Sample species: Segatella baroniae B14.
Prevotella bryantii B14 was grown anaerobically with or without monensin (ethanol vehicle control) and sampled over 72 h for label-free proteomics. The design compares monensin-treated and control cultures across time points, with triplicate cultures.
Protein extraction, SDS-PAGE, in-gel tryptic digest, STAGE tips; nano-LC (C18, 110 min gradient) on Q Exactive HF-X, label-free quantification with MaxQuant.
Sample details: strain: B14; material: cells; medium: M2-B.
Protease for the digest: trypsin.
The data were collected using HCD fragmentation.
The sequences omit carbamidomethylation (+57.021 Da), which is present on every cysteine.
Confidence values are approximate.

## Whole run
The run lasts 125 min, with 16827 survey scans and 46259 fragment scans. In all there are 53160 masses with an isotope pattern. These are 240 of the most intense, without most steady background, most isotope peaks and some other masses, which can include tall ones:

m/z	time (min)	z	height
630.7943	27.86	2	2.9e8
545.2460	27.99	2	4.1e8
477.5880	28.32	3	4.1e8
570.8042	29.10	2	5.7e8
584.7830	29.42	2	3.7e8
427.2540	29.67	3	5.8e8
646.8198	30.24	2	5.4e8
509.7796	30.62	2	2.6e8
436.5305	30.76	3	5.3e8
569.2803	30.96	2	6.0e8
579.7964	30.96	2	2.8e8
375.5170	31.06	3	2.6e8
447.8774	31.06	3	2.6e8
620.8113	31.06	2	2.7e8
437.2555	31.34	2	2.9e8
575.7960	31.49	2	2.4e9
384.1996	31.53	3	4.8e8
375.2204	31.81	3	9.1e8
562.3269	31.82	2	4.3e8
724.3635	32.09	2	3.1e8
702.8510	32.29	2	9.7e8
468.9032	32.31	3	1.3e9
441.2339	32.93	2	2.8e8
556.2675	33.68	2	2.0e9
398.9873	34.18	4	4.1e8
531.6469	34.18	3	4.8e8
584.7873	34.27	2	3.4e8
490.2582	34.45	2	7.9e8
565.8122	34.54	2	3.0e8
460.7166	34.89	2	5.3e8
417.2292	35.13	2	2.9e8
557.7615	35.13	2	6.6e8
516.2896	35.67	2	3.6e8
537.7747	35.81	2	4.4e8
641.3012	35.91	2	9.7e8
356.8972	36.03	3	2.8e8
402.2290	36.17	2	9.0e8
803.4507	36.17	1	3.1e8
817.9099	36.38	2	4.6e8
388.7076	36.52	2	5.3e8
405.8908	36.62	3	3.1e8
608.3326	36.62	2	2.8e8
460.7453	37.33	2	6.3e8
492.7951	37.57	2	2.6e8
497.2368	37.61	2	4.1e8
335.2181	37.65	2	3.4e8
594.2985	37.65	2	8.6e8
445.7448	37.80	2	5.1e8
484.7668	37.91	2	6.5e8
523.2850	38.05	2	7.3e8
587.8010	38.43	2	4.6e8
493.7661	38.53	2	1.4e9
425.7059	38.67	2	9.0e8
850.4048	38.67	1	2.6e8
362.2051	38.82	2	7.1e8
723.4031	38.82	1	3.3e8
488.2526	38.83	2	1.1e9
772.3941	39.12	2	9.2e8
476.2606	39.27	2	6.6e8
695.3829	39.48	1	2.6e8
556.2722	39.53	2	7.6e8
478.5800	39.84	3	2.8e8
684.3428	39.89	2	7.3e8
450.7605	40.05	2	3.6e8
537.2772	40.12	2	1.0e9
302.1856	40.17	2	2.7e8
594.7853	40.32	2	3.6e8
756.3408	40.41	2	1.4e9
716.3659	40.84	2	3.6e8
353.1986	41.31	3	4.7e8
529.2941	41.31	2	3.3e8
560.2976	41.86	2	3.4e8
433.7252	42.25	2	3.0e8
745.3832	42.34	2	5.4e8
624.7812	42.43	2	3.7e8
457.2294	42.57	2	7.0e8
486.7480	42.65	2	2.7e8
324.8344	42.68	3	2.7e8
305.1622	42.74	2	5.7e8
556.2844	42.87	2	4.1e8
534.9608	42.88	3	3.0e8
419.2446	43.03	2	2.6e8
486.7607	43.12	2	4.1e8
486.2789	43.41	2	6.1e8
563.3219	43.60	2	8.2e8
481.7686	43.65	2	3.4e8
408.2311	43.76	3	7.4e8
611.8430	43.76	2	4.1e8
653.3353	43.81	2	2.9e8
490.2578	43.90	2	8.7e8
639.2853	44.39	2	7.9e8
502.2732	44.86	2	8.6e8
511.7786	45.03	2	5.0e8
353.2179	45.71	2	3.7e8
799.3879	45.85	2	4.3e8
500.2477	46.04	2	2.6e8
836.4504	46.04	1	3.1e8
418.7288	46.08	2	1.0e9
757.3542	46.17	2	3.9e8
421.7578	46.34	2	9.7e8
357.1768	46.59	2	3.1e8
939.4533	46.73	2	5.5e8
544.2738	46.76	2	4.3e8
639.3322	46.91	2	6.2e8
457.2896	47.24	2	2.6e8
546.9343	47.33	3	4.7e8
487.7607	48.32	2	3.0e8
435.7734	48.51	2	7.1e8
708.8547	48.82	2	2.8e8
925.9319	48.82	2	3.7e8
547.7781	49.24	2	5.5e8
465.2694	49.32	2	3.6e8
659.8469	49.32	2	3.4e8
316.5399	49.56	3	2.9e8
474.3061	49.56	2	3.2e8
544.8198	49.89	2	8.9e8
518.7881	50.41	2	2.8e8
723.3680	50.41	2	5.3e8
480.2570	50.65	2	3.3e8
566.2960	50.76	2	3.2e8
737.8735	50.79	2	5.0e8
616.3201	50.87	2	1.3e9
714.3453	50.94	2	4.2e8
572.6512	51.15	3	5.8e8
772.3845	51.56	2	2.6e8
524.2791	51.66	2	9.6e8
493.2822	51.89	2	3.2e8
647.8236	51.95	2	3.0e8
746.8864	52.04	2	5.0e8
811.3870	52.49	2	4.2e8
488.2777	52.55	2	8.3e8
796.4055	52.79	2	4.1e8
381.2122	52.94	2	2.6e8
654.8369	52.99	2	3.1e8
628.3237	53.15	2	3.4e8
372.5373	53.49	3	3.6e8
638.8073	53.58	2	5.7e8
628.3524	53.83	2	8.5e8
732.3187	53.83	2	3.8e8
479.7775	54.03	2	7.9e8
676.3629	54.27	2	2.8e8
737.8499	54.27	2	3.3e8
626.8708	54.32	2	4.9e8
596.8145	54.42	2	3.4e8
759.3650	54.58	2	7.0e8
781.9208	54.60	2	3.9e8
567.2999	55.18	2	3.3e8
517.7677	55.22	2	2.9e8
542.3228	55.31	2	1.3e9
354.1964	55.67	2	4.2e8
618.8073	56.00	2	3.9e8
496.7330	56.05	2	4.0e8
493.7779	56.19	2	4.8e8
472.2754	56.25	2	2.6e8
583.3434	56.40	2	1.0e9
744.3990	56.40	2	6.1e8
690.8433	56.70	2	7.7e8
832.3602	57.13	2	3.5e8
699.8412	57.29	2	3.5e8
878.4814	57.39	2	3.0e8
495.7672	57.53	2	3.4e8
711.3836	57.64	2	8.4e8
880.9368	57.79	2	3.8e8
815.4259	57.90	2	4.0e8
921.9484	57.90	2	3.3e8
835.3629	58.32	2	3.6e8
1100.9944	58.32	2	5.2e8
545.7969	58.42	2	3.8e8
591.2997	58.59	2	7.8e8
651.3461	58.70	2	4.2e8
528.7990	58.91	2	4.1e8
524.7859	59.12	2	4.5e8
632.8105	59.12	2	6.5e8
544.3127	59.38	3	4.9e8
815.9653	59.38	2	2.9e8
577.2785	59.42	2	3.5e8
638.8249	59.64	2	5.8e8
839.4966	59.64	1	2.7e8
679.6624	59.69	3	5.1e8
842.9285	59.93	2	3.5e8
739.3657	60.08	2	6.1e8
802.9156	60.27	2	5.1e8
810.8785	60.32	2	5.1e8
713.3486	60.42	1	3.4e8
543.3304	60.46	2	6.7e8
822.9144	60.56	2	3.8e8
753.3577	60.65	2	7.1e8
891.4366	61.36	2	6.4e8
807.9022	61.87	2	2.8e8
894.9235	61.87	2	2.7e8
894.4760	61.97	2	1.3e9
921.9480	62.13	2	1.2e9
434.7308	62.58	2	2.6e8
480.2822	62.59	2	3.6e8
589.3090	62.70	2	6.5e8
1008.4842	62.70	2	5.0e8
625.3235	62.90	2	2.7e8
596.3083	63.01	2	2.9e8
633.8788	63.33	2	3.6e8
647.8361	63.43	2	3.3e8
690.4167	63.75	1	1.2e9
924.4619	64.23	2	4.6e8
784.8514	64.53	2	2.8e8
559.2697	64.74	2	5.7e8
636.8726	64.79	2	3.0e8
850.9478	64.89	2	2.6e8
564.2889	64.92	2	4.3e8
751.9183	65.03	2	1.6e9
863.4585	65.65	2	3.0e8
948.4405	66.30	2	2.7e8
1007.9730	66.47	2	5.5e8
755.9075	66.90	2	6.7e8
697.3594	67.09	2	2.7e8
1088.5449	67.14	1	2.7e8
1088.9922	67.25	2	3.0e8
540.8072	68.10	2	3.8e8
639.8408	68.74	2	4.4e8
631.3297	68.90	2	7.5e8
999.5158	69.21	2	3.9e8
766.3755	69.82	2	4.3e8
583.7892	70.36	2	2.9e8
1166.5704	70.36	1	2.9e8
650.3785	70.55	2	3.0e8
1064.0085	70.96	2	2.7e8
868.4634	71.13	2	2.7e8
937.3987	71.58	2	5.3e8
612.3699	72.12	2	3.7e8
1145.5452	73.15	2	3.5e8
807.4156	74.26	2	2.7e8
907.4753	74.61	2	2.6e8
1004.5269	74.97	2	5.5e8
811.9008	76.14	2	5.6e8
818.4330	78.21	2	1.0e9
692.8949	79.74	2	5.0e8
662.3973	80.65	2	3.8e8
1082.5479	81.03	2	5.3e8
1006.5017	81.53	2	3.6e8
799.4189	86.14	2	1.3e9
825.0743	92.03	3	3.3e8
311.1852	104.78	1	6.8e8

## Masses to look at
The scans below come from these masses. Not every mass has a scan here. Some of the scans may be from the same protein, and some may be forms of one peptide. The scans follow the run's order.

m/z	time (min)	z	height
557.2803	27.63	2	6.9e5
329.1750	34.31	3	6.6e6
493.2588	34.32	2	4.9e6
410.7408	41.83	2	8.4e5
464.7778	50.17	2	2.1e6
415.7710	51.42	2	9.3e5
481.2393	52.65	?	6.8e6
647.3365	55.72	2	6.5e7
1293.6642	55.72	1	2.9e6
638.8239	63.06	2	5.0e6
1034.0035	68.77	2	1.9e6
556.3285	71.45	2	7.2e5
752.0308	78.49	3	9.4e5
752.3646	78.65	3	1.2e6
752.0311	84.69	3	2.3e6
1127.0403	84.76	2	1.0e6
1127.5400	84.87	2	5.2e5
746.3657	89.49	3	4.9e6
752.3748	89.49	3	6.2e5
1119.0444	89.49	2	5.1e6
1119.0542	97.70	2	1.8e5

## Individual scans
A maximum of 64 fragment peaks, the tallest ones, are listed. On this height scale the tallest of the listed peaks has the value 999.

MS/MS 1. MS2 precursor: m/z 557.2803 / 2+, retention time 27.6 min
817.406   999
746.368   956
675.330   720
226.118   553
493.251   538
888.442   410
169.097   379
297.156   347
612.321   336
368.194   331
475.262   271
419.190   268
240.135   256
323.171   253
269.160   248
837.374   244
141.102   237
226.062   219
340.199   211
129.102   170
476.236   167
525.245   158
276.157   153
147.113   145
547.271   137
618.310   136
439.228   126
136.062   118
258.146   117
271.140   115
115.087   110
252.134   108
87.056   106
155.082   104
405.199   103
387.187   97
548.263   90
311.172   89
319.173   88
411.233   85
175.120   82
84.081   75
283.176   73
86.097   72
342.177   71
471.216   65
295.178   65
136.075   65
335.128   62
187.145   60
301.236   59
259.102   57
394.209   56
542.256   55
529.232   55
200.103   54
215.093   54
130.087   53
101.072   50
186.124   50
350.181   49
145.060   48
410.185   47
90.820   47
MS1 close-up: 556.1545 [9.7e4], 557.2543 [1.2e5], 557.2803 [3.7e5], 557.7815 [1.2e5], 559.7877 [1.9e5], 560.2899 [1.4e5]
Explained peaks: nothing assigned
Possible identities: none found

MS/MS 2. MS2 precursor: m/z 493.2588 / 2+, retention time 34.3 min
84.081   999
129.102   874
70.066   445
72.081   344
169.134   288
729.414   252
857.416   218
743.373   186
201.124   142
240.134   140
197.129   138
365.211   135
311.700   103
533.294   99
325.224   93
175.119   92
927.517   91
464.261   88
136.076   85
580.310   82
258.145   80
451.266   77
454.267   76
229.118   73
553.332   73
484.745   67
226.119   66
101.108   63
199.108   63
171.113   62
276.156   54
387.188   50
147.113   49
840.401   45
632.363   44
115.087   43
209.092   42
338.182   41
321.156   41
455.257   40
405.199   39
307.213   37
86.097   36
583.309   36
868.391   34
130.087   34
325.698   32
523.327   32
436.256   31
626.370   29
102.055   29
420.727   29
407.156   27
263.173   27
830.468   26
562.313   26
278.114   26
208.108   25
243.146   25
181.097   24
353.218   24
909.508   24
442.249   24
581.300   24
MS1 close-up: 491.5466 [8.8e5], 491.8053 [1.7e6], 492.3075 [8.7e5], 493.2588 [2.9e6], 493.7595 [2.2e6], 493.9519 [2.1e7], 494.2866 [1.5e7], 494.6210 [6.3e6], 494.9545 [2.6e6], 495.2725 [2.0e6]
Explained peaks: 175.119: y1, 338.182: y2, 451.266: y3, 580.310: y4, 743.373: y5, 857.416: y6, 243.146: b2, 321.156: y2-NH3, 226.119: b2-NH3, 101.108: a1, 484.745: p-NH3++, 84.081: imm K-NH3, 86.097: imm L/I, 102.055: imm E, 136.076: imm Y
Possible identities:
1. KNYEIYR, 0.99
From: Uncharacterized protein (PBR_1007, D8DXF7, Segatella baroniae)

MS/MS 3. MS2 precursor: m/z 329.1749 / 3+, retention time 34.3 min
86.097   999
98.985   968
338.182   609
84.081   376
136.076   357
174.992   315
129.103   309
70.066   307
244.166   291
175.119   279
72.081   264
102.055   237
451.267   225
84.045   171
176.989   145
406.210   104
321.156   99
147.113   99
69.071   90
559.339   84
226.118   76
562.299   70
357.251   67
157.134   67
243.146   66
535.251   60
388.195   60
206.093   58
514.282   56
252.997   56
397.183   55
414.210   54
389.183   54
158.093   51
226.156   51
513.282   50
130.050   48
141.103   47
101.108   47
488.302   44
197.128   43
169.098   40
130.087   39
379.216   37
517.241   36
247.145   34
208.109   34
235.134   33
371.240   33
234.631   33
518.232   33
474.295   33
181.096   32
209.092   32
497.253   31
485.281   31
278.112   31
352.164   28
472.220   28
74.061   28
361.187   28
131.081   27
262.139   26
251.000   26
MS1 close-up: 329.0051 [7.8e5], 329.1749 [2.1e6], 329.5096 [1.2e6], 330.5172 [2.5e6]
The same neutral mass as scan 2, at another charge and at about the same time. Recurring here: that scan's b2, y1, y2 and y3.
Explained peaks: 175.119: y1, 338.182: y2, 451.267: y3, 243.146: b2, 406.210: b3, 535.251: b4, 158.093: y1-NH3, 321.156: y2-NH3, 562.299: y4-H2O, 226.118: b2-NH3, 388.195: b3-H2O, 389.183: b3-NH3, 517.241: b4-H2O, 101.108: a1, 84.045: imm E-H2O, 84.081: imm K-NH3, 86.097: imm L/I, 102.055: imm E, 136.076: imm Y
Possible identities:
1. KNYEIYR, 0.99
From: Uncharacterized protein (PBR_1007, D8DXF7, Segatella baroniae)

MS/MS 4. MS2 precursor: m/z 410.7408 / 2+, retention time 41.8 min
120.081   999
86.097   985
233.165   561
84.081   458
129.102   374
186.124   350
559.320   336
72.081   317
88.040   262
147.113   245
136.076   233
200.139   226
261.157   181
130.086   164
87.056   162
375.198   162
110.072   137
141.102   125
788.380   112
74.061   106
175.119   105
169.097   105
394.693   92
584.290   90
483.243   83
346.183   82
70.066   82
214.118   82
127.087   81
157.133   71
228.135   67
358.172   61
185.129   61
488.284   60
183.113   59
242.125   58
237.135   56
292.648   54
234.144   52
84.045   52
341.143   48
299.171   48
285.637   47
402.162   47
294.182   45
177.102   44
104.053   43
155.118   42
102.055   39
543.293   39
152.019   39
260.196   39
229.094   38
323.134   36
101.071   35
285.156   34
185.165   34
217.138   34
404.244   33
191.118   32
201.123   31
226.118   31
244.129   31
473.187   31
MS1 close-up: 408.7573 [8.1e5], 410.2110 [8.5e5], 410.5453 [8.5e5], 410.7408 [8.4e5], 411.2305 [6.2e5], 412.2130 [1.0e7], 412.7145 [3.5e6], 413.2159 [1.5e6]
Explained peaks: 147.113: y1, 375.198: y3, 488.284: y4, 261.157: b2, 559.320: b5, 129.102: y1-H2O, 130.086: y1-NH3, 244.129: y2-NH3, 358.172: y3-NH3, 233.165: a2, 157.133: internal IA-CO, 185.129: internal IA, 200.139: internal IN-CO, 228.135: internal IN, 229.094: internal NN, 299.171: internal AIN, 84.081: imm K-NH3, 86.097: imm L/I, 87.056: imm N, 120.081: imm F
Possible identities:
1. FIAINNK selected as M+1, 0.98
From: Zinc metalloprotease (PBR_1456, D8DTH2, Segatella baroniae)

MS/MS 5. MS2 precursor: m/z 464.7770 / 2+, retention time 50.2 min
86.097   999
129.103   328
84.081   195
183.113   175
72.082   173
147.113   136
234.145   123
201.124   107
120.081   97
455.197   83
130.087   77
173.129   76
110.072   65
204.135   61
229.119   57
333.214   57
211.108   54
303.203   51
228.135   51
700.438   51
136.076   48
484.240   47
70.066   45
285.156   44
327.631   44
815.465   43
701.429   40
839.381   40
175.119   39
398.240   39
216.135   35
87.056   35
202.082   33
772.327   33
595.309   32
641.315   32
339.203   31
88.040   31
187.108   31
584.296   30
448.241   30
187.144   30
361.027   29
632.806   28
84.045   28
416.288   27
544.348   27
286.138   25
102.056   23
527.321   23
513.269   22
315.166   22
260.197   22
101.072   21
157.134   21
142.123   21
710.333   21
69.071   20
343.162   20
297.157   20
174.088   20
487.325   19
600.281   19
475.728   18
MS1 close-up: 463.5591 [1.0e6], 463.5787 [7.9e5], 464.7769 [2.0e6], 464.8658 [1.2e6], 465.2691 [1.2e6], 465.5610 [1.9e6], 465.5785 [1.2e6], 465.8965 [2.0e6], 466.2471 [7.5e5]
Explained peaks: 147.113: y1, 204.135: y2, 303.203: y3, 416.288: y4, 544.348: y5, 700.438: y7, 815.465: y8, 229.119: b2, 286.138: b3, 513.269: b5, 129.103: y1-H2O, 130.087: y1-NH3, 187.108: y2-NH3, 527.321: y5-NH3, 211.108: b2-H2O, 201.124: a2, 285.156: internal GVQ, 398.240: internal GVQL, 72.082: imm V, 84.045: imm Q-NH3, 84.081: imm K-NH3, 86.097: imm L/I, 88.040: imm D, 101.072: imm Q
Possible identities:
1. LDGVQLVGK, 0.99
From: Putative thiol:disulfide interchange protein DsbD (PBR_0506, D8DT12, Segatella baroniae)
Apparently also in the isolation window: LNSLKEDFDVSK (3+, m/z 465.58): 228.135: b2, 234.145: y2, 315.166: b3, 333.214: y3, 448.241: y4, 595.309: y5, 710.333: y6, 839.381: y7

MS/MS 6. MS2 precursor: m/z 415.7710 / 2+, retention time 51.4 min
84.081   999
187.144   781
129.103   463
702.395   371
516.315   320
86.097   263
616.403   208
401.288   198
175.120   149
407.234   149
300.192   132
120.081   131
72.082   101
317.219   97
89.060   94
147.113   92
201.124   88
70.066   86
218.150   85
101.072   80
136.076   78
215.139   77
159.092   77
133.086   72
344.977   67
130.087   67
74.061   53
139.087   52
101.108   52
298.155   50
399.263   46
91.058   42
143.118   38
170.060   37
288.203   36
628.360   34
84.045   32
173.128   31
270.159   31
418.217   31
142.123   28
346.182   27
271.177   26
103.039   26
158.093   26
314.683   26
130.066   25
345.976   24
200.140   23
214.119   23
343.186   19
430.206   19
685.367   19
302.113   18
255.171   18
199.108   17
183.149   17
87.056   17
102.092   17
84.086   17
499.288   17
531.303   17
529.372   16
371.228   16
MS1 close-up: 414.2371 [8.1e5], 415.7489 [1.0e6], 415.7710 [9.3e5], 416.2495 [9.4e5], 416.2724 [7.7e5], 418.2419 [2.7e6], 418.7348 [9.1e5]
Explained peaks: 147.113: y1, 218.150: y2, 317.219: y3, 529.372: y5, 616.403: y6, 215.139: b2, 129.103: y1-H2O, 130.087: y1-NH3, 200.140: y2-H2O, 201.124: y2-NH3, 300.192: y3-NH3, 399.263: y4-NH3, 74.061: a1, 187.144: a2, 72.082: imm V, 84.081: imm K-NH3, 86.097: imm L/I, 101.108: imm K
Possible identities:
1. TISLVVAK, 0.98
From: Zinc metalloprotease (PBR_1456, D8DTH2, Segatella baroniae)

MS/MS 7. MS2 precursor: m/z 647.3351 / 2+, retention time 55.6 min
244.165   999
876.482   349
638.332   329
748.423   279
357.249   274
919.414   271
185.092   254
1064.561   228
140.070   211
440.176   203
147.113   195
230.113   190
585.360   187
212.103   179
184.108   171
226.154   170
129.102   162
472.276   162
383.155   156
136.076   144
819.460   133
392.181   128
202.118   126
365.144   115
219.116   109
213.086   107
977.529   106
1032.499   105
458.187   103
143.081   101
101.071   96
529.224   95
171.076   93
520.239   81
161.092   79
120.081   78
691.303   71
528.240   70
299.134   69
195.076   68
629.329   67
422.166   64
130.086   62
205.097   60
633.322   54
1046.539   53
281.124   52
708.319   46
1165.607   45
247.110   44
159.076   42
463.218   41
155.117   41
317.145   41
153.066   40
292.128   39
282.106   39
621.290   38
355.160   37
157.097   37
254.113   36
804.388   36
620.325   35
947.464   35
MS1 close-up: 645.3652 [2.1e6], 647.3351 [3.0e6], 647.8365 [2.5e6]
Explained peaks: 147.113: y1, 244.165: y2, 357.249: y3, 472.276: y4, 585.360: y5, 748.423: y6, 819.460: y7, 876.482: y8, 977.529: y9, 1064.561: y10, 1165.607: y11, 230.113: b2, 317.145: b3, 129.102: y1-H2O, 130.086: y1-NH3, 226.154: y2-H2O, 212.103: b2-H2O, 213.086: b2-NH3, 299.134: b3-H2O, 458.187: b5-NH3, 528.240: b6-H2O, 529.224: b6-NH3, 691.303: b7-H2O, 804.388: b8-H2O, 919.414: b9-H2O, 1032.499: b10-H2O, 101.071: a1, 202.118: a2, 638.332: p-H2O++, 159.076: internal TG, 292.128: internal GAY, 392.181: internal YLD, 463.218: internal AYLD, 136.076: imm Y
Possible identities:
1. QTSTGAYLDLPK, 0.99
From: Uncharacterized protein (PBR_1007, D8DXF7, Segatella baroniae)

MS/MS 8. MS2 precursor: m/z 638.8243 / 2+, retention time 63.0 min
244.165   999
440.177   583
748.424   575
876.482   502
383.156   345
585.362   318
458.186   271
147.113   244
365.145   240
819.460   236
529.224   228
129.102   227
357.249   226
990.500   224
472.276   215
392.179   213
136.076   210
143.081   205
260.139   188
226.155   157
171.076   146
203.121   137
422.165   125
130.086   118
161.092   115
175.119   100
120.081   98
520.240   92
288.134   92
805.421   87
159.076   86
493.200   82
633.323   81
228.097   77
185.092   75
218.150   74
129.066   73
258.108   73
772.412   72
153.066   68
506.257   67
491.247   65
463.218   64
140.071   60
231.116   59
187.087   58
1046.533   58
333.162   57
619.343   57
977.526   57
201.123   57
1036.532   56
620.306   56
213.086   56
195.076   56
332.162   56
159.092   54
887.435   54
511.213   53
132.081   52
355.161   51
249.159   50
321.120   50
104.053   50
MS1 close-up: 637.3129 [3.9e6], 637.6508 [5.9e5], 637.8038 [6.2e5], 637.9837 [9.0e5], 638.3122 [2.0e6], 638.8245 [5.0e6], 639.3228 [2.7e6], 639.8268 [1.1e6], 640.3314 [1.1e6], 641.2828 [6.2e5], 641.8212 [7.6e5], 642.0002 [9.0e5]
Compared with scan 7, the neutral mass is about 17.02 Da lighter. Recurring here: that scan's y2, y3, y4, y5, y6, y7, y8 and y9. Moved by the same mass: that scan's b2 to 213.086.
Explained peaks: 147.113: y1, 244.165: y2, 357.249: y3, 472.276: y4, 585.362: y5, 748.424: y6, 819.460: y7, 876.482: y8, 977.526: y9, 213.086: b2, 458.186: b5, 529.224: b6, 129.102: y1-H2O, 130.086: y1-NH3, 226.155: y2-H2O, 195.076: b2-H2O, 383.156: b4-H2O, 440.177: b5-H2O, 511.213: b6-H2O, 185.092: a2, 129.066: internal GA, 159.076: internal TG, 392.179: internal YLD, 463.218: internal AYLD, 136.076: imm Y
Possible identities:
1. (-17.03)-QTSTGAYLDLPK, 0.99
From: Uncharacterized protein (PBR_1007, D8DXF7, Segatella baroniae)
Apparently also in the isolation window: TWGQWLNSSAK (2+, m/z 639.32): 218.150: y2, 288.134: b2, 506.257: y5, 619.343: y6, 805.421: y7, 990.500: y9

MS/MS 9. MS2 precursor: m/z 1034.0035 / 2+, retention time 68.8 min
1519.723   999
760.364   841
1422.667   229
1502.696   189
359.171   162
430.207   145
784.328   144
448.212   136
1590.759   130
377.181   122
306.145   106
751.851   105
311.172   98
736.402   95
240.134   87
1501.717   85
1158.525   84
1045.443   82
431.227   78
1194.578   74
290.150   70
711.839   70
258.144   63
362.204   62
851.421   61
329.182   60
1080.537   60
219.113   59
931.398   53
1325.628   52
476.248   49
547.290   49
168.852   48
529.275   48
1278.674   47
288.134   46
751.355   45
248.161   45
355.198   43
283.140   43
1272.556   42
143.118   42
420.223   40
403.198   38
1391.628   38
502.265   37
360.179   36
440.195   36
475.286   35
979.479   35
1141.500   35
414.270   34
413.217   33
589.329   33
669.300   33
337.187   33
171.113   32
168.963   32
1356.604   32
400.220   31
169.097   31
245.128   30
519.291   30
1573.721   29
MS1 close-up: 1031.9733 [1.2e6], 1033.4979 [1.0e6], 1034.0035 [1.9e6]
Explained peaks: 248.161: y2, 362.204: y3, 475.286: y4, 589.329: y5, 736.402: y6, 851.421: y7, 979.479: y8, 1080.537: y9, 1194.578: y10, 1325.628: y11, 1422.667: y12, 711.839: y12++, 1519.723: y13, 760.364: y13++, 1590.759: y14, 171.113: b2, 258.144: b3, 329.182: b4, 476.248: b5, 547.290: b6, 1501.717: y13-H2O, 1502.696: y13-NH3, 751.355: y13-H2O++, 751.851: y13-NH3++, 240.134: b3-H2O, 311.172: b4-H2O, 529.275: b6-H2O, 1573.721: b15-H2O, 143.118: a2, 519.291: a6, 169.097: internal AP, 219.113: internal AF, 288.134: internal SAF-H2O, 290.150: internal AFA, 306.145: internal SAF, 377.181: internal SAFA, 413.217: internal FAPP, 440.195: internal PPMN, 669.300: internal PPMNTQ
Possible identities:
1. AVSAFAPPMNTQDFNLNTK selected as M+1, 0.99
From: Putative thiol:disulfide interchange protein DsbD (PBR_0506, D8DT12, Segatella baroniae)

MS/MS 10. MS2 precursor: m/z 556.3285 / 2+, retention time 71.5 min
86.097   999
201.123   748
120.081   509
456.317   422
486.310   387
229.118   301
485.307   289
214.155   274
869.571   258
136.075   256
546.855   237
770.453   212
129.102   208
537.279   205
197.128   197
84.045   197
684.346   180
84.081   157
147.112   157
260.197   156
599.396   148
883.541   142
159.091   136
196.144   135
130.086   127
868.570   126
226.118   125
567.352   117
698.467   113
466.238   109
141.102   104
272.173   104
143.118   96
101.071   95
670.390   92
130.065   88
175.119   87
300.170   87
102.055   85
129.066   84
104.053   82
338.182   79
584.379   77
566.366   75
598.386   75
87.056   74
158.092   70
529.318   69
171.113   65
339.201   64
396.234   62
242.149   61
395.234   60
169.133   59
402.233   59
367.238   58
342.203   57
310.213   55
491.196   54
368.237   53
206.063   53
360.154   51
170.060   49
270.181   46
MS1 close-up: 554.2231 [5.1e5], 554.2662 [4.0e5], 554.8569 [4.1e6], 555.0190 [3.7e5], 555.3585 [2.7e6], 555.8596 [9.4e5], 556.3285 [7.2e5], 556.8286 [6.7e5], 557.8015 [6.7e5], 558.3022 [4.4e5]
Explained peaks: 147.112: y1, 260.197: y2, 456.317: y4, 584.379: y5, 770.453: y6, 883.541: y7, 229.118: b2, 342.203: b3, 129.102: y1-H2O, 130.086: y1-NH3, 567.352: y5-NH3, 201.123: a2, 310.213: internal PVI, 84.045: imm Q-NH3, 84.081: imm K-NH3, 86.097: imm L/I, 101.071: imm Q, 159.091: imm W
Possible identities:
1. DILWQPVIK, 0.99
From: Putative thiol:disulfide interchange protein DsbD (PBR_0506, D8DT12, Segatella baroniae)

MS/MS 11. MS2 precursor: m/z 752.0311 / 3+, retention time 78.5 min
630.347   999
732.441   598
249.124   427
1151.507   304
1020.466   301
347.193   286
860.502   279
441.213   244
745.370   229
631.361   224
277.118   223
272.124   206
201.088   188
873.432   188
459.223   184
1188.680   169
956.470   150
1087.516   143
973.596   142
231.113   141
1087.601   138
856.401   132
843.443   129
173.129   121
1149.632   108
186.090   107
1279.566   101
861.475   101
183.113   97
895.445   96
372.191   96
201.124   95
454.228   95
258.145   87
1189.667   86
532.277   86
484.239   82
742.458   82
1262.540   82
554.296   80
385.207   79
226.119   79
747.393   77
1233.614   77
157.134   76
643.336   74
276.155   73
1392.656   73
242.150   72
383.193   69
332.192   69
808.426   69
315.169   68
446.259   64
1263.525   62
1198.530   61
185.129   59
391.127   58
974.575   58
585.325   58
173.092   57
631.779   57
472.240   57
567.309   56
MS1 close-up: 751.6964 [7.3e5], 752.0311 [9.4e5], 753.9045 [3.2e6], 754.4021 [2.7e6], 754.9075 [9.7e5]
Explained peaks: 276.155: y2, 347.193: y3, 446.259: y4, 630.347: y6, 745.370: y7, 873.432: y8, 1020.466: y9, 1151.507: y10, 1279.566: y11, 1392.656: y12, 277.118: b2, 1233.614: b11, 258.145: y2-H2O, 856.401: y8-NH3, 956.470: y9-CH4SO, 1087.516: y10-CH4SO, 1262.540: y11-NH3, 631.779: y11-NH3++, 372.191: b3-H2O, 459.223: b4-H2O, 249.124: a2, 157.134: internal IA-CO, 173.092: internal AE-CO, 173.129: internal LS-CO, 183.113: internal LS-H2O, 185.129: internal IA, 201.088: internal AE, 201.124: internal LS, 242.150: internal LQ, 272.124: internal AEA, 385.207: internal IAEA, 391.127: internal M(+15.99)QD, 484.239: internal PSVAE
Possible identities:
1. EFLSIAEALQMM(+15.99)QDPSVAEK selected as M+1, 0.99
From: Uncharacterized protein (PBR_1007, D8DXF7, Segatella baroniae)

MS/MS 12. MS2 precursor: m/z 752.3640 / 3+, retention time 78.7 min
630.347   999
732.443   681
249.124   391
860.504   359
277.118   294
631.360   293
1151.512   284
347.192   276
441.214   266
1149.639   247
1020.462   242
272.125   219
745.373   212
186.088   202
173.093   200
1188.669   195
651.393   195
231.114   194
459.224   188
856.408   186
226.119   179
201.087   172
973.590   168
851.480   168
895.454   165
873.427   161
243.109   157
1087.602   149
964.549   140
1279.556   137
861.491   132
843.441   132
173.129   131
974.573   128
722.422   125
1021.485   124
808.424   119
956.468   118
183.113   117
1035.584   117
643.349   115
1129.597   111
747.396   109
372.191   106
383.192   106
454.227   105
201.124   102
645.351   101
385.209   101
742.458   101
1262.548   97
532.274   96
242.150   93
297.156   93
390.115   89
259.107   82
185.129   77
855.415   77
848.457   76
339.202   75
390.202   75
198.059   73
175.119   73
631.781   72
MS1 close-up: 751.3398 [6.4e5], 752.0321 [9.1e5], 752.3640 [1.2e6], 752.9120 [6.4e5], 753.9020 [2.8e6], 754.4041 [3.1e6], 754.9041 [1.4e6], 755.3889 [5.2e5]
Explained peaks: 347.192: y3, 630.347: y6, 745.373: y7, 873.427: y8, 1020.462: y9, 1151.512: y10, 1279.556: y11, 277.118: b2, 390.202: b3, 855.415: y8-H2O, 856.408: y8-NH3, 956.468: y9-CH4SO, 1262.548: y11-NH3, 631.781: y11-NH3++, 259.107: b2-H2O, 372.191: b3-H2O, 459.224: b4-H2O, 643.349: b6-H2O, 249.124: a2, 272.125: internal AEA, 385.209: internal IAEA
Possible identities:
1. EFLSIAEALQMM(+15.99)QDPSVAEK selected as M+2, 0.90
From: Uncharacterized protein (PBR_1007, D8DXF7, Segatella baroniae)

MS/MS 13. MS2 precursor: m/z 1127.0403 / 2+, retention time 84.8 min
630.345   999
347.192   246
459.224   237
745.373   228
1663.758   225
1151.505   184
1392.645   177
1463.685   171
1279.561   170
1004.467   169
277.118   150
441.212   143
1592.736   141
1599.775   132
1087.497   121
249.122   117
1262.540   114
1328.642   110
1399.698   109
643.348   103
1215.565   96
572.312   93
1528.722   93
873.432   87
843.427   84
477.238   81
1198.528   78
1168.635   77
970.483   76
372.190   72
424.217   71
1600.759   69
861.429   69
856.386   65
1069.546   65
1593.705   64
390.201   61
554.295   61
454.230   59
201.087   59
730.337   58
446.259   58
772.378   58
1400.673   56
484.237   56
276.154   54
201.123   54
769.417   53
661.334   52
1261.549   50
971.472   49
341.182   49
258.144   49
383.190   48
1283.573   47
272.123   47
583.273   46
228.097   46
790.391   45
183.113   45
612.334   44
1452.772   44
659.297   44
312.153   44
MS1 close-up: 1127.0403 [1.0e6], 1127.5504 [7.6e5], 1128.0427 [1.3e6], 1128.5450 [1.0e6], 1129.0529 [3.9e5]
Explained peaks: 276.154: y2, 347.192: y3, 446.259: y4, 630.345: y6, 745.373: y7, 873.432: y8, 1004.467: y9, 1151.505: y10, 1279.561: y11, 1392.645: y12, 1463.685: y13, 1592.736: y14, 1663.758: y15, 277.118: b2, 390.201: b3, 477.238: b4, 790.391: b7, 861.429: b8, 258.144: y2-H2O, 612.334: y6-H2O, 1215.565: y11-CH4SO, 1261.549: y11-H2O, 1262.540: y11-NH3, 1328.642: y12-CH4SO, 1528.722: y14-CH4SO, 372.190: b3-H2O, 459.224: b4-H2O, 572.312: b5-H2O, 643.348: b6-H2O, 772.378: b7-H2O, 843.427: b8-H2O, 249.122: a2, 183.113: internal LS-H2O, 201.087: internal AE, 201.123: internal LS, 272.123: internal AEA, 484.237: internal PSVAE
Possible identities:
1. EFLSIAEALQM(+15.99)MQDPSVAEK, 0.95
From: Uncharacterized protein (PBR_1007, D8DXF7, Segatella baroniae)

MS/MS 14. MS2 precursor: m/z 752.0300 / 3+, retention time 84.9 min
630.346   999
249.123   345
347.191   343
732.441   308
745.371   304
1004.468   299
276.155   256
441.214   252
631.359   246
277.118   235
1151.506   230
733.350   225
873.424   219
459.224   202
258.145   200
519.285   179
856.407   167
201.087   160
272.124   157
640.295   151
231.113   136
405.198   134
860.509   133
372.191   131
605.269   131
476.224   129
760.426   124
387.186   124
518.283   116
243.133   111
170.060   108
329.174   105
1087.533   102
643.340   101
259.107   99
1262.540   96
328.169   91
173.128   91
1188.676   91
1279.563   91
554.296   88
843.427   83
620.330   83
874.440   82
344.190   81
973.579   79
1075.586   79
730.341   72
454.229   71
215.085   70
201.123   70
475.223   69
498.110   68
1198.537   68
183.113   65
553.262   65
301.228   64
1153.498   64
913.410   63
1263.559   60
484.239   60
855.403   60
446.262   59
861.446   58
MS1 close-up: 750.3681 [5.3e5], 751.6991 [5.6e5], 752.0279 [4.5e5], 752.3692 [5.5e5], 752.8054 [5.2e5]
Explained peaks: 276.155: y2, 347.191: y3, 446.262: y4, 630.346: y6, 745.371: y7, 873.424: y8, 1004.468: y9, 1151.506: y10, 1279.563: y11, 277.118: b2, 861.446: b8, 258.145: y2-H2O, 856.407: y8-NH3, 1262.540: y11-NH3, 259.107: b2-H2O, 372.191: b3-H2O, 459.224: b4-H2O, 643.340: b6-H2O, 843.427: b8-H2O, 249.123: a2, 173.128: internal LS-CO, 183.113: internal LS-H2O, 201.087: internal AE, 201.123: internal LS, 272.124: internal AEA, 387.186: internal SVAE, 484.239: internal PSVAE
Possible identities:
1. EFLSIAEALQM(+15.99)MQDPSVAEK selected as M+1, 0.95
From: Uncharacterized protein (PBR_1007, D8DXF7, Segatella baroniae)

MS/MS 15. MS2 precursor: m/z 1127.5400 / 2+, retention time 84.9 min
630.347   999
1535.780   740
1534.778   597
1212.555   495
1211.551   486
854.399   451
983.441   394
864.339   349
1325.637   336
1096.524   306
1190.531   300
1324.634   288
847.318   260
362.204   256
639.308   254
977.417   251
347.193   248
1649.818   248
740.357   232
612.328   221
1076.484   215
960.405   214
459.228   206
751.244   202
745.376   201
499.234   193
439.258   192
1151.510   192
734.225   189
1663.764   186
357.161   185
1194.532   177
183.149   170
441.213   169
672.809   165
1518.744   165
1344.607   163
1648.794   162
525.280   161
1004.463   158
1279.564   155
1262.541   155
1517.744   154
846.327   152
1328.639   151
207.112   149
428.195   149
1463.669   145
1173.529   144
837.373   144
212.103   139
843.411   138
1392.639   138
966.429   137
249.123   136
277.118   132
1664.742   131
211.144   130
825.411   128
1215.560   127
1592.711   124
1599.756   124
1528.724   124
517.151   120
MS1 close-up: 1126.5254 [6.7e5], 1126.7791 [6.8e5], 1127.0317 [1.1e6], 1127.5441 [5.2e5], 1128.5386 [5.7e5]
Explained peaks: 347.193: y3, 630.347: y6, 745.376: y7, 1004.463: y9, 1151.510: y10, 1279.564: y11, 1392.639: y12, 1463.669: y13, 1592.711: y14, 1663.764: y15, 277.118: b2, 612.328: y6-H2O, 1215.560: y11-CH4SO, 1262.541: y11-NH3, 1528.724: y14-CH4SO, 1599.756: y15-CH4SO, 459.228: b4-H2O, 843.411: b8-H2O, 249.123: a2, 362.204: a3
Possible identities:
1. EFLSIAEALQM(+15.99)MQDPSVAEK selected as M+1, 0.90
2. EFLSIAEALQMM(+15.99)QDPSVAEK selected as M+1, 0.05
The peaks do not settle the modification site.
From: Uncharacterized protein (PBR_1007, D8DXF7, Segatella baroniae)

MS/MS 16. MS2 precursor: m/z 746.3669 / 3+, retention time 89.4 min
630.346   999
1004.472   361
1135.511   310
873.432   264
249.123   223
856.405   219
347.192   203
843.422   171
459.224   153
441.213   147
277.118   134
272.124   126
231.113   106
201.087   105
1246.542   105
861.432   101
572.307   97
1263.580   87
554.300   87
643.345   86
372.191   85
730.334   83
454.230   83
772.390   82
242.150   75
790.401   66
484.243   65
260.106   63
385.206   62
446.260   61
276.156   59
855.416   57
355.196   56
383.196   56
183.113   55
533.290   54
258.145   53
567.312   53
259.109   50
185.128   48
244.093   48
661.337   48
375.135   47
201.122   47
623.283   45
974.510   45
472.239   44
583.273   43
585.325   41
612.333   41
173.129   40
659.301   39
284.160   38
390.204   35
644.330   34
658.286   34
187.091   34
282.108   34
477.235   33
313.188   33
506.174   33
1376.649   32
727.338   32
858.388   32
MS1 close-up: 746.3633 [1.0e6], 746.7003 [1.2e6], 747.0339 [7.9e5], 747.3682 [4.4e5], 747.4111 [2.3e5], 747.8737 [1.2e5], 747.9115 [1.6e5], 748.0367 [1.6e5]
Against scan 13, the neutral mass is about 15.99 Da lighter. The peaks in common include that scan's b7, b8, y2, y3, y4, y6, y8 and y9. Shifted by that mass: that scan's y10 to 1135.511, y11 to 1263.580, y12 to 1376.649.
Explained peaks: 276.156: y2, 347.192: y3, 446.260: y4, 533.290: y5, 630.346: y6, 873.432: y8, 1004.472: y9, 1135.511: y10, 1263.580: y11, 1376.649: y12, 277.118: b2, 390.204: b3, 477.235: b4, 790.401: b7, 861.432: b8, 974.510: b9, 258.145: y2-H2O, 612.333: y6-H2O, 855.416: y8-H2O, 856.405: y8-NH3, 1246.542: y11-NH3, 623.283: y11-H2O++, 259.109: b2-H2O, 372.191: b3-H2O, 459.224: b4-H2O, 572.307: b5-H2O, 643.345: b6-H2O, 772.390: b7-H2O, 843.422: b8-H2O, 249.123: a2, 173.129: internal LS-CO, 183.113: internal LS-H2O, 185.128: internal IA, 201.087: internal AE, 201.122: internal LS, 242.150: internal LQ, 244.093: internal QD, 260.106: internal QM, 272.124: internal AEA, 284.160: internal PSV, 313.188: internal ALQ, 355.196: internal PSVA, 375.135: internal MQD, 385.206: internal IAEA, 484.243: internal PSVAE, 506.174: internal MMQD
Possible identities:
1. EFLSIAEALQMMQDPSVAEK, 0.99
From: Uncharacterized protein (PBR_1007, D8DXF7, Segatella baroniae)

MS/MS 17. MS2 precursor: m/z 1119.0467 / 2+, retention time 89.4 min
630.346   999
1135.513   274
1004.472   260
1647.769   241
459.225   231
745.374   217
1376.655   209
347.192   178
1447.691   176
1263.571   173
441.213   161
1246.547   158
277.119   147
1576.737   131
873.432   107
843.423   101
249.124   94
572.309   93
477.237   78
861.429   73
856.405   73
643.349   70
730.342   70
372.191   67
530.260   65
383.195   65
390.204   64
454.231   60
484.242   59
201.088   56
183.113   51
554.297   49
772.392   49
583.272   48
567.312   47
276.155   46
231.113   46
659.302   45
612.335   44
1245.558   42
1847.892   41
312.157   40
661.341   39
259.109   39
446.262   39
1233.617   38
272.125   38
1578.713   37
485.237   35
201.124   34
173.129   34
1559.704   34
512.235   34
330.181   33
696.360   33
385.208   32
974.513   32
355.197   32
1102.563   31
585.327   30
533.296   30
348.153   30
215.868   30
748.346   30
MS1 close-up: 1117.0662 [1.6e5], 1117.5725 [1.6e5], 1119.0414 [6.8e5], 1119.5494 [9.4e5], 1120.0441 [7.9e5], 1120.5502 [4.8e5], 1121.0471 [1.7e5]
Same neutral mass as scan 16, in a different charge state and at about the same time. The peaks in common include scan 16's y4, y5, y6, y8, y9, y10, y11 and y12.
Explained peaks: 276.155: y2, 347.192: y3, 446.262: y4, 533.296: y5, 630.346: y6, 745.374: y7, 873.432: y8, 1004.472: y9, 1135.513: y10, 1263.571: y11, 1376.655: y12, 1447.691: y13, 1576.737: y14, 1647.769: y15, 1847.892: y17, 277.119: b2, 390.204: b3, 477.237: b4, 861.429: b8, 974.513: b9, 1233.617: b11, 612.335: y6-H2O, 856.405: y8-NH3, 1245.558: y11-H2O, 1246.547: y11-NH3, 1559.704: y14-NH3, 259.109: b2-H2O, 372.191: b3-H2O, 459.225: b4-H2O, 572.309: b5-H2O, 643.349: b6-H2O, 772.392: b7-H2O, 843.423: b8-H2O, 249.124: a2, 173.129: internal LS-CO, 183.113: internal LS-H2O, 201.088: internal AE, 201.124: internal LS, 272.125: internal AEA, 355.197: internal PSVA, 385.208: internal IAEA, 484.242: internal PSVAE
Possible identities:
1. EFLSIAEALQMMQDPSVAEK, 0.99
From: Uncharacterized protein (PBR_1007, D8DXF7, Segatella baroniae)

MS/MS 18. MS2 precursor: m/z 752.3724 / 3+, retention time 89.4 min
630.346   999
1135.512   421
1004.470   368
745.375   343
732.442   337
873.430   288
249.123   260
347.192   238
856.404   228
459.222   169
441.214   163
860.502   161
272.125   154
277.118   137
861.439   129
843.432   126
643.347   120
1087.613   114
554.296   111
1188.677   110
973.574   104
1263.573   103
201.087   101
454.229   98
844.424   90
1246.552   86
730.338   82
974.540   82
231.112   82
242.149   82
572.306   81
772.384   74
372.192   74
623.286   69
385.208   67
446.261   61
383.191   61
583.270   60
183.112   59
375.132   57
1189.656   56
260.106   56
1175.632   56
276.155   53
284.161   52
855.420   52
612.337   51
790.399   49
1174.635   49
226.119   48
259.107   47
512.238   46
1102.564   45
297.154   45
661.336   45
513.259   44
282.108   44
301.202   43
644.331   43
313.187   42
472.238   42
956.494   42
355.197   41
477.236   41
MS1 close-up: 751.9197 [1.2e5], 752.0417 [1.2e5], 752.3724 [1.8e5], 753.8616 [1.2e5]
Explained peaks: 276.155: y2, 347.192: y3, 446.261: y4, 630.346: y6, 745.375: y7, 873.430: y8, 1004.470: y9, 277.118: b2, 477.236: b4, 790.399: b7, 861.439: b8, 612.337: y6-H2O, 855.420: y8-H2O, 856.404: y8-NH3, 259.107: b2-H2O, 372.192: b3-H2O, 459.222: b4-H2O, 572.306: b5-H2O, 643.347: b6-H2O, 772.384: b7-H2O, 843.432: b8-H2O, 249.123: a2, 201.087: internal AE, 242.149: internal LQ, 260.106: internal MQ, 272.125: internal AEA, 284.161: internal PSV, 313.187: internal ALQ, 355.197: internal PSVA, 375.132: internal MQD, 385.208: internal IAEA
Possible identities:
1. EFLSIAEALQM(+15.99)MQDPSVAEK selected as M+2, 0.90
From: Uncharacterized protein (PBR_1007, D8DXF7, Segatella baroniae)

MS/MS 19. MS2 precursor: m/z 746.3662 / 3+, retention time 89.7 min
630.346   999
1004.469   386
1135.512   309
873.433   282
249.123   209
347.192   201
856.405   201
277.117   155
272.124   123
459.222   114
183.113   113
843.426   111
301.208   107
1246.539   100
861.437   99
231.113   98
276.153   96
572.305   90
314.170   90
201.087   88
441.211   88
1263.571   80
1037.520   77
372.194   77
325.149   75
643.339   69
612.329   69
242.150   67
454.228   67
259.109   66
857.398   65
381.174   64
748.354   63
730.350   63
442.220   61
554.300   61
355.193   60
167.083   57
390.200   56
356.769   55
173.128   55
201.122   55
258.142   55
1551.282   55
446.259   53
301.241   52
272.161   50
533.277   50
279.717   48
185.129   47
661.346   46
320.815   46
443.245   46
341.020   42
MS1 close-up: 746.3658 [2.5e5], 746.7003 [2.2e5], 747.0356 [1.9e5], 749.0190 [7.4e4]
Same neutral mass as scan 17, in a different charge state and at about the same time. Shared peaks include that scan's y2, y3, y4, y6, y8, y9, y10 and y11.
Explained peaks: 276.153: y2, 347.192: y3, 446.259: y4, 630.346: y6, 873.433: y8, 1004.469: y9, 1135.512: y10, 1263.571: y11, 277.117: b2, 390.200: b3, 661.346: b6, 861.437: b8, 258.142: y2-H2O, 612.329: y6-H2O, 856.405: y8-NH3, 1246.539: y11-NH3, 259.109: b2-H2O, 372.194: b3-H2O, 459.222: b4-H2O, 572.305: b5-H2O, 643.339: b6-H2O, 843.426: b8-H2O, 249.123: a2, 173.128: internal LS-CO, 183.113: internal LS-H2O, 185.129: internal IA, 201.087: internal AE, 201.122: internal LS, 242.150: internal LQ, 272.124: internal AEA, 272.161: internal SIA, 314.170: internal IAE
Possible identities:
1. EFLSIAEALQMMQDPSVAEK, 0.99
From: Uncharacterized protein (PBR_1007, D8DXF7, Segatella baroniae)

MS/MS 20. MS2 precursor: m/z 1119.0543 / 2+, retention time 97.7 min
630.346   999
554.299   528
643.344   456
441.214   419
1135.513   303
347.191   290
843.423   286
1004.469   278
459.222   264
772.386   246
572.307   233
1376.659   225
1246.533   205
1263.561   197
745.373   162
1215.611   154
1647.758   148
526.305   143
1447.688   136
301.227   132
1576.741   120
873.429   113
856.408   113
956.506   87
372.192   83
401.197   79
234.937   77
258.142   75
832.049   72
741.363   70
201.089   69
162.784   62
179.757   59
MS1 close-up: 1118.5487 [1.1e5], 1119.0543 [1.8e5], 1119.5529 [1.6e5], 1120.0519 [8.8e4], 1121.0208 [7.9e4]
The same neutral mass as scan 16, in a different charge state, but 8 min later. Shared peaks include that scan's y3, y6, y8, y9, y10, y11 and y12.
Explained peaks: 347.191: y3, 630.346: y6, 745.373: y7, 873.429: y8, 1004.469: y9, 1135.513: y10, 1263.561: y11, 1376.659: y12, 1447.688: y13, 1576.741: y14, 1647.758: y15, 258.142: y2-H2O, 856.408: y8-NH3, 1246.533: y11-NH3, 372.192: b3-H2O, 459.222: b4-H2O, 572.307: b5-H2O, 643.344: b6-H2O, 772.386: b7-H2O, 843.423: b8-H2O, 956.506: b9-H2O, 1215.611: b11-H2O
Possible identities:
1. EFLSIAEALQMMQDPSVAEK, 0.90
From: Uncharacterized protein (PBR_1007, D8DXF7, Segatella baroniae)

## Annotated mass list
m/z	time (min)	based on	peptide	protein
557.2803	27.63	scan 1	unlabelled	-
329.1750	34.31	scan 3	KNYEIYR	Uncharacterized protein (D8DXF7)
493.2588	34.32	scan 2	KNYEIYR	Uncharacterized protein (D8DXF7)
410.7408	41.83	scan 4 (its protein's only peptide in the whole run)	FIAINNK selected as M+1	Zinc metalloprotease (D8DTH2) (rests on one peptide)
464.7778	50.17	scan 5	LDGVQLVGK	Putative thiol:disulfide interchange protein DsbD (D8DT12)
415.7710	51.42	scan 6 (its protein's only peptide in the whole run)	TISLVVAK	Zinc metalloprotease (D8DTH2) (rests on one peptide)
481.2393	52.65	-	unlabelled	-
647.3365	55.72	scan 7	QTSTGAYLDLPK	Uncharacterized protein (D8DXF7)
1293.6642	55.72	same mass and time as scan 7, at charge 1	QTSTGAYLDLPK	Uncharacterized protein (D8DXF7)
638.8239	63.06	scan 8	(-17.03)-QTSTGAYLDLPK	Uncharacterized protein (D8DXF7)
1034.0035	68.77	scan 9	AVSAFAPPMNTQDFNLNTK selected as M+1	Putative thiol:disulfide interchange protein DsbD (D8DT12)
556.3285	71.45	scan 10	DILWQPVIK	Putative thiol:disulfide interchange protein DsbD (D8DT12)
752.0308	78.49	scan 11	EFLSIAEALQMM(+15.99)QDPSVAEK selected as M+1	Uncharacterized protein (D8DXF7)
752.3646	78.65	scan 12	EFLSIAEALQMM(+15.99)QDPSVAEK selected as M+2	Uncharacterized protein (D8DXF7)
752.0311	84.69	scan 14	EFLSIAEALQM(+15.99)MQDPSVAEK selected as M+1	Uncharacterized protein (D8DXF7)
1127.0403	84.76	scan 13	EFLSIAEALQM(+15.99)MQDPSVAEK	Uncharacterized protein (D8DXF7)
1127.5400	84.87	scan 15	EFLSIAEALQM(+15.99)MQDPSVAEK selected as M+1 (site uncertain)	Uncharacterized protein (D8DXF7)
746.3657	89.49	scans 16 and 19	EFLSIAEALQMMQDPSVAEK	Uncharacterized protein (D8DXF7)
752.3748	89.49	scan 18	EFLSIAEALQM(+15.99)MQDPSVAEK selected as M+2	Uncharacterized protein (D8DXF7)
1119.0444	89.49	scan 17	EFLSIAEALQMMQDPSVAEK	Uncharacterized protein (D8DXF7)
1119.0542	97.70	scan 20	EFLSIAEALQMMQDPSVAEK	Uncharacterized protein (D8DXF7)

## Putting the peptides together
- Scans 2, 3, 7, 8, 11, 12, 13, 14, 15, 16, 17, 18, 19 and 20: 3 peptides of Uncharacterized protein (PBR_1007, D8DXF7, Segatella baroniae). These scans cover residues 23-42, 53-59 and 76-87 of its 159 residues.
- Scans 4 and 6: 2 peptides of Zinc metalloprotease (PBR_1456, D8DTH2, Segatella baroniae). These scans cover residues 250-256 and 289-296 of its 463 residues.
- Scans 5, 9 and 10: 3 peptides of Putative thiol:disulfide interchange protein DsbD (PBR_0506, D8DT12, Segatella baroniae). These scans cover residues 68-76, 209-217 and 528-546 of its 690 residues.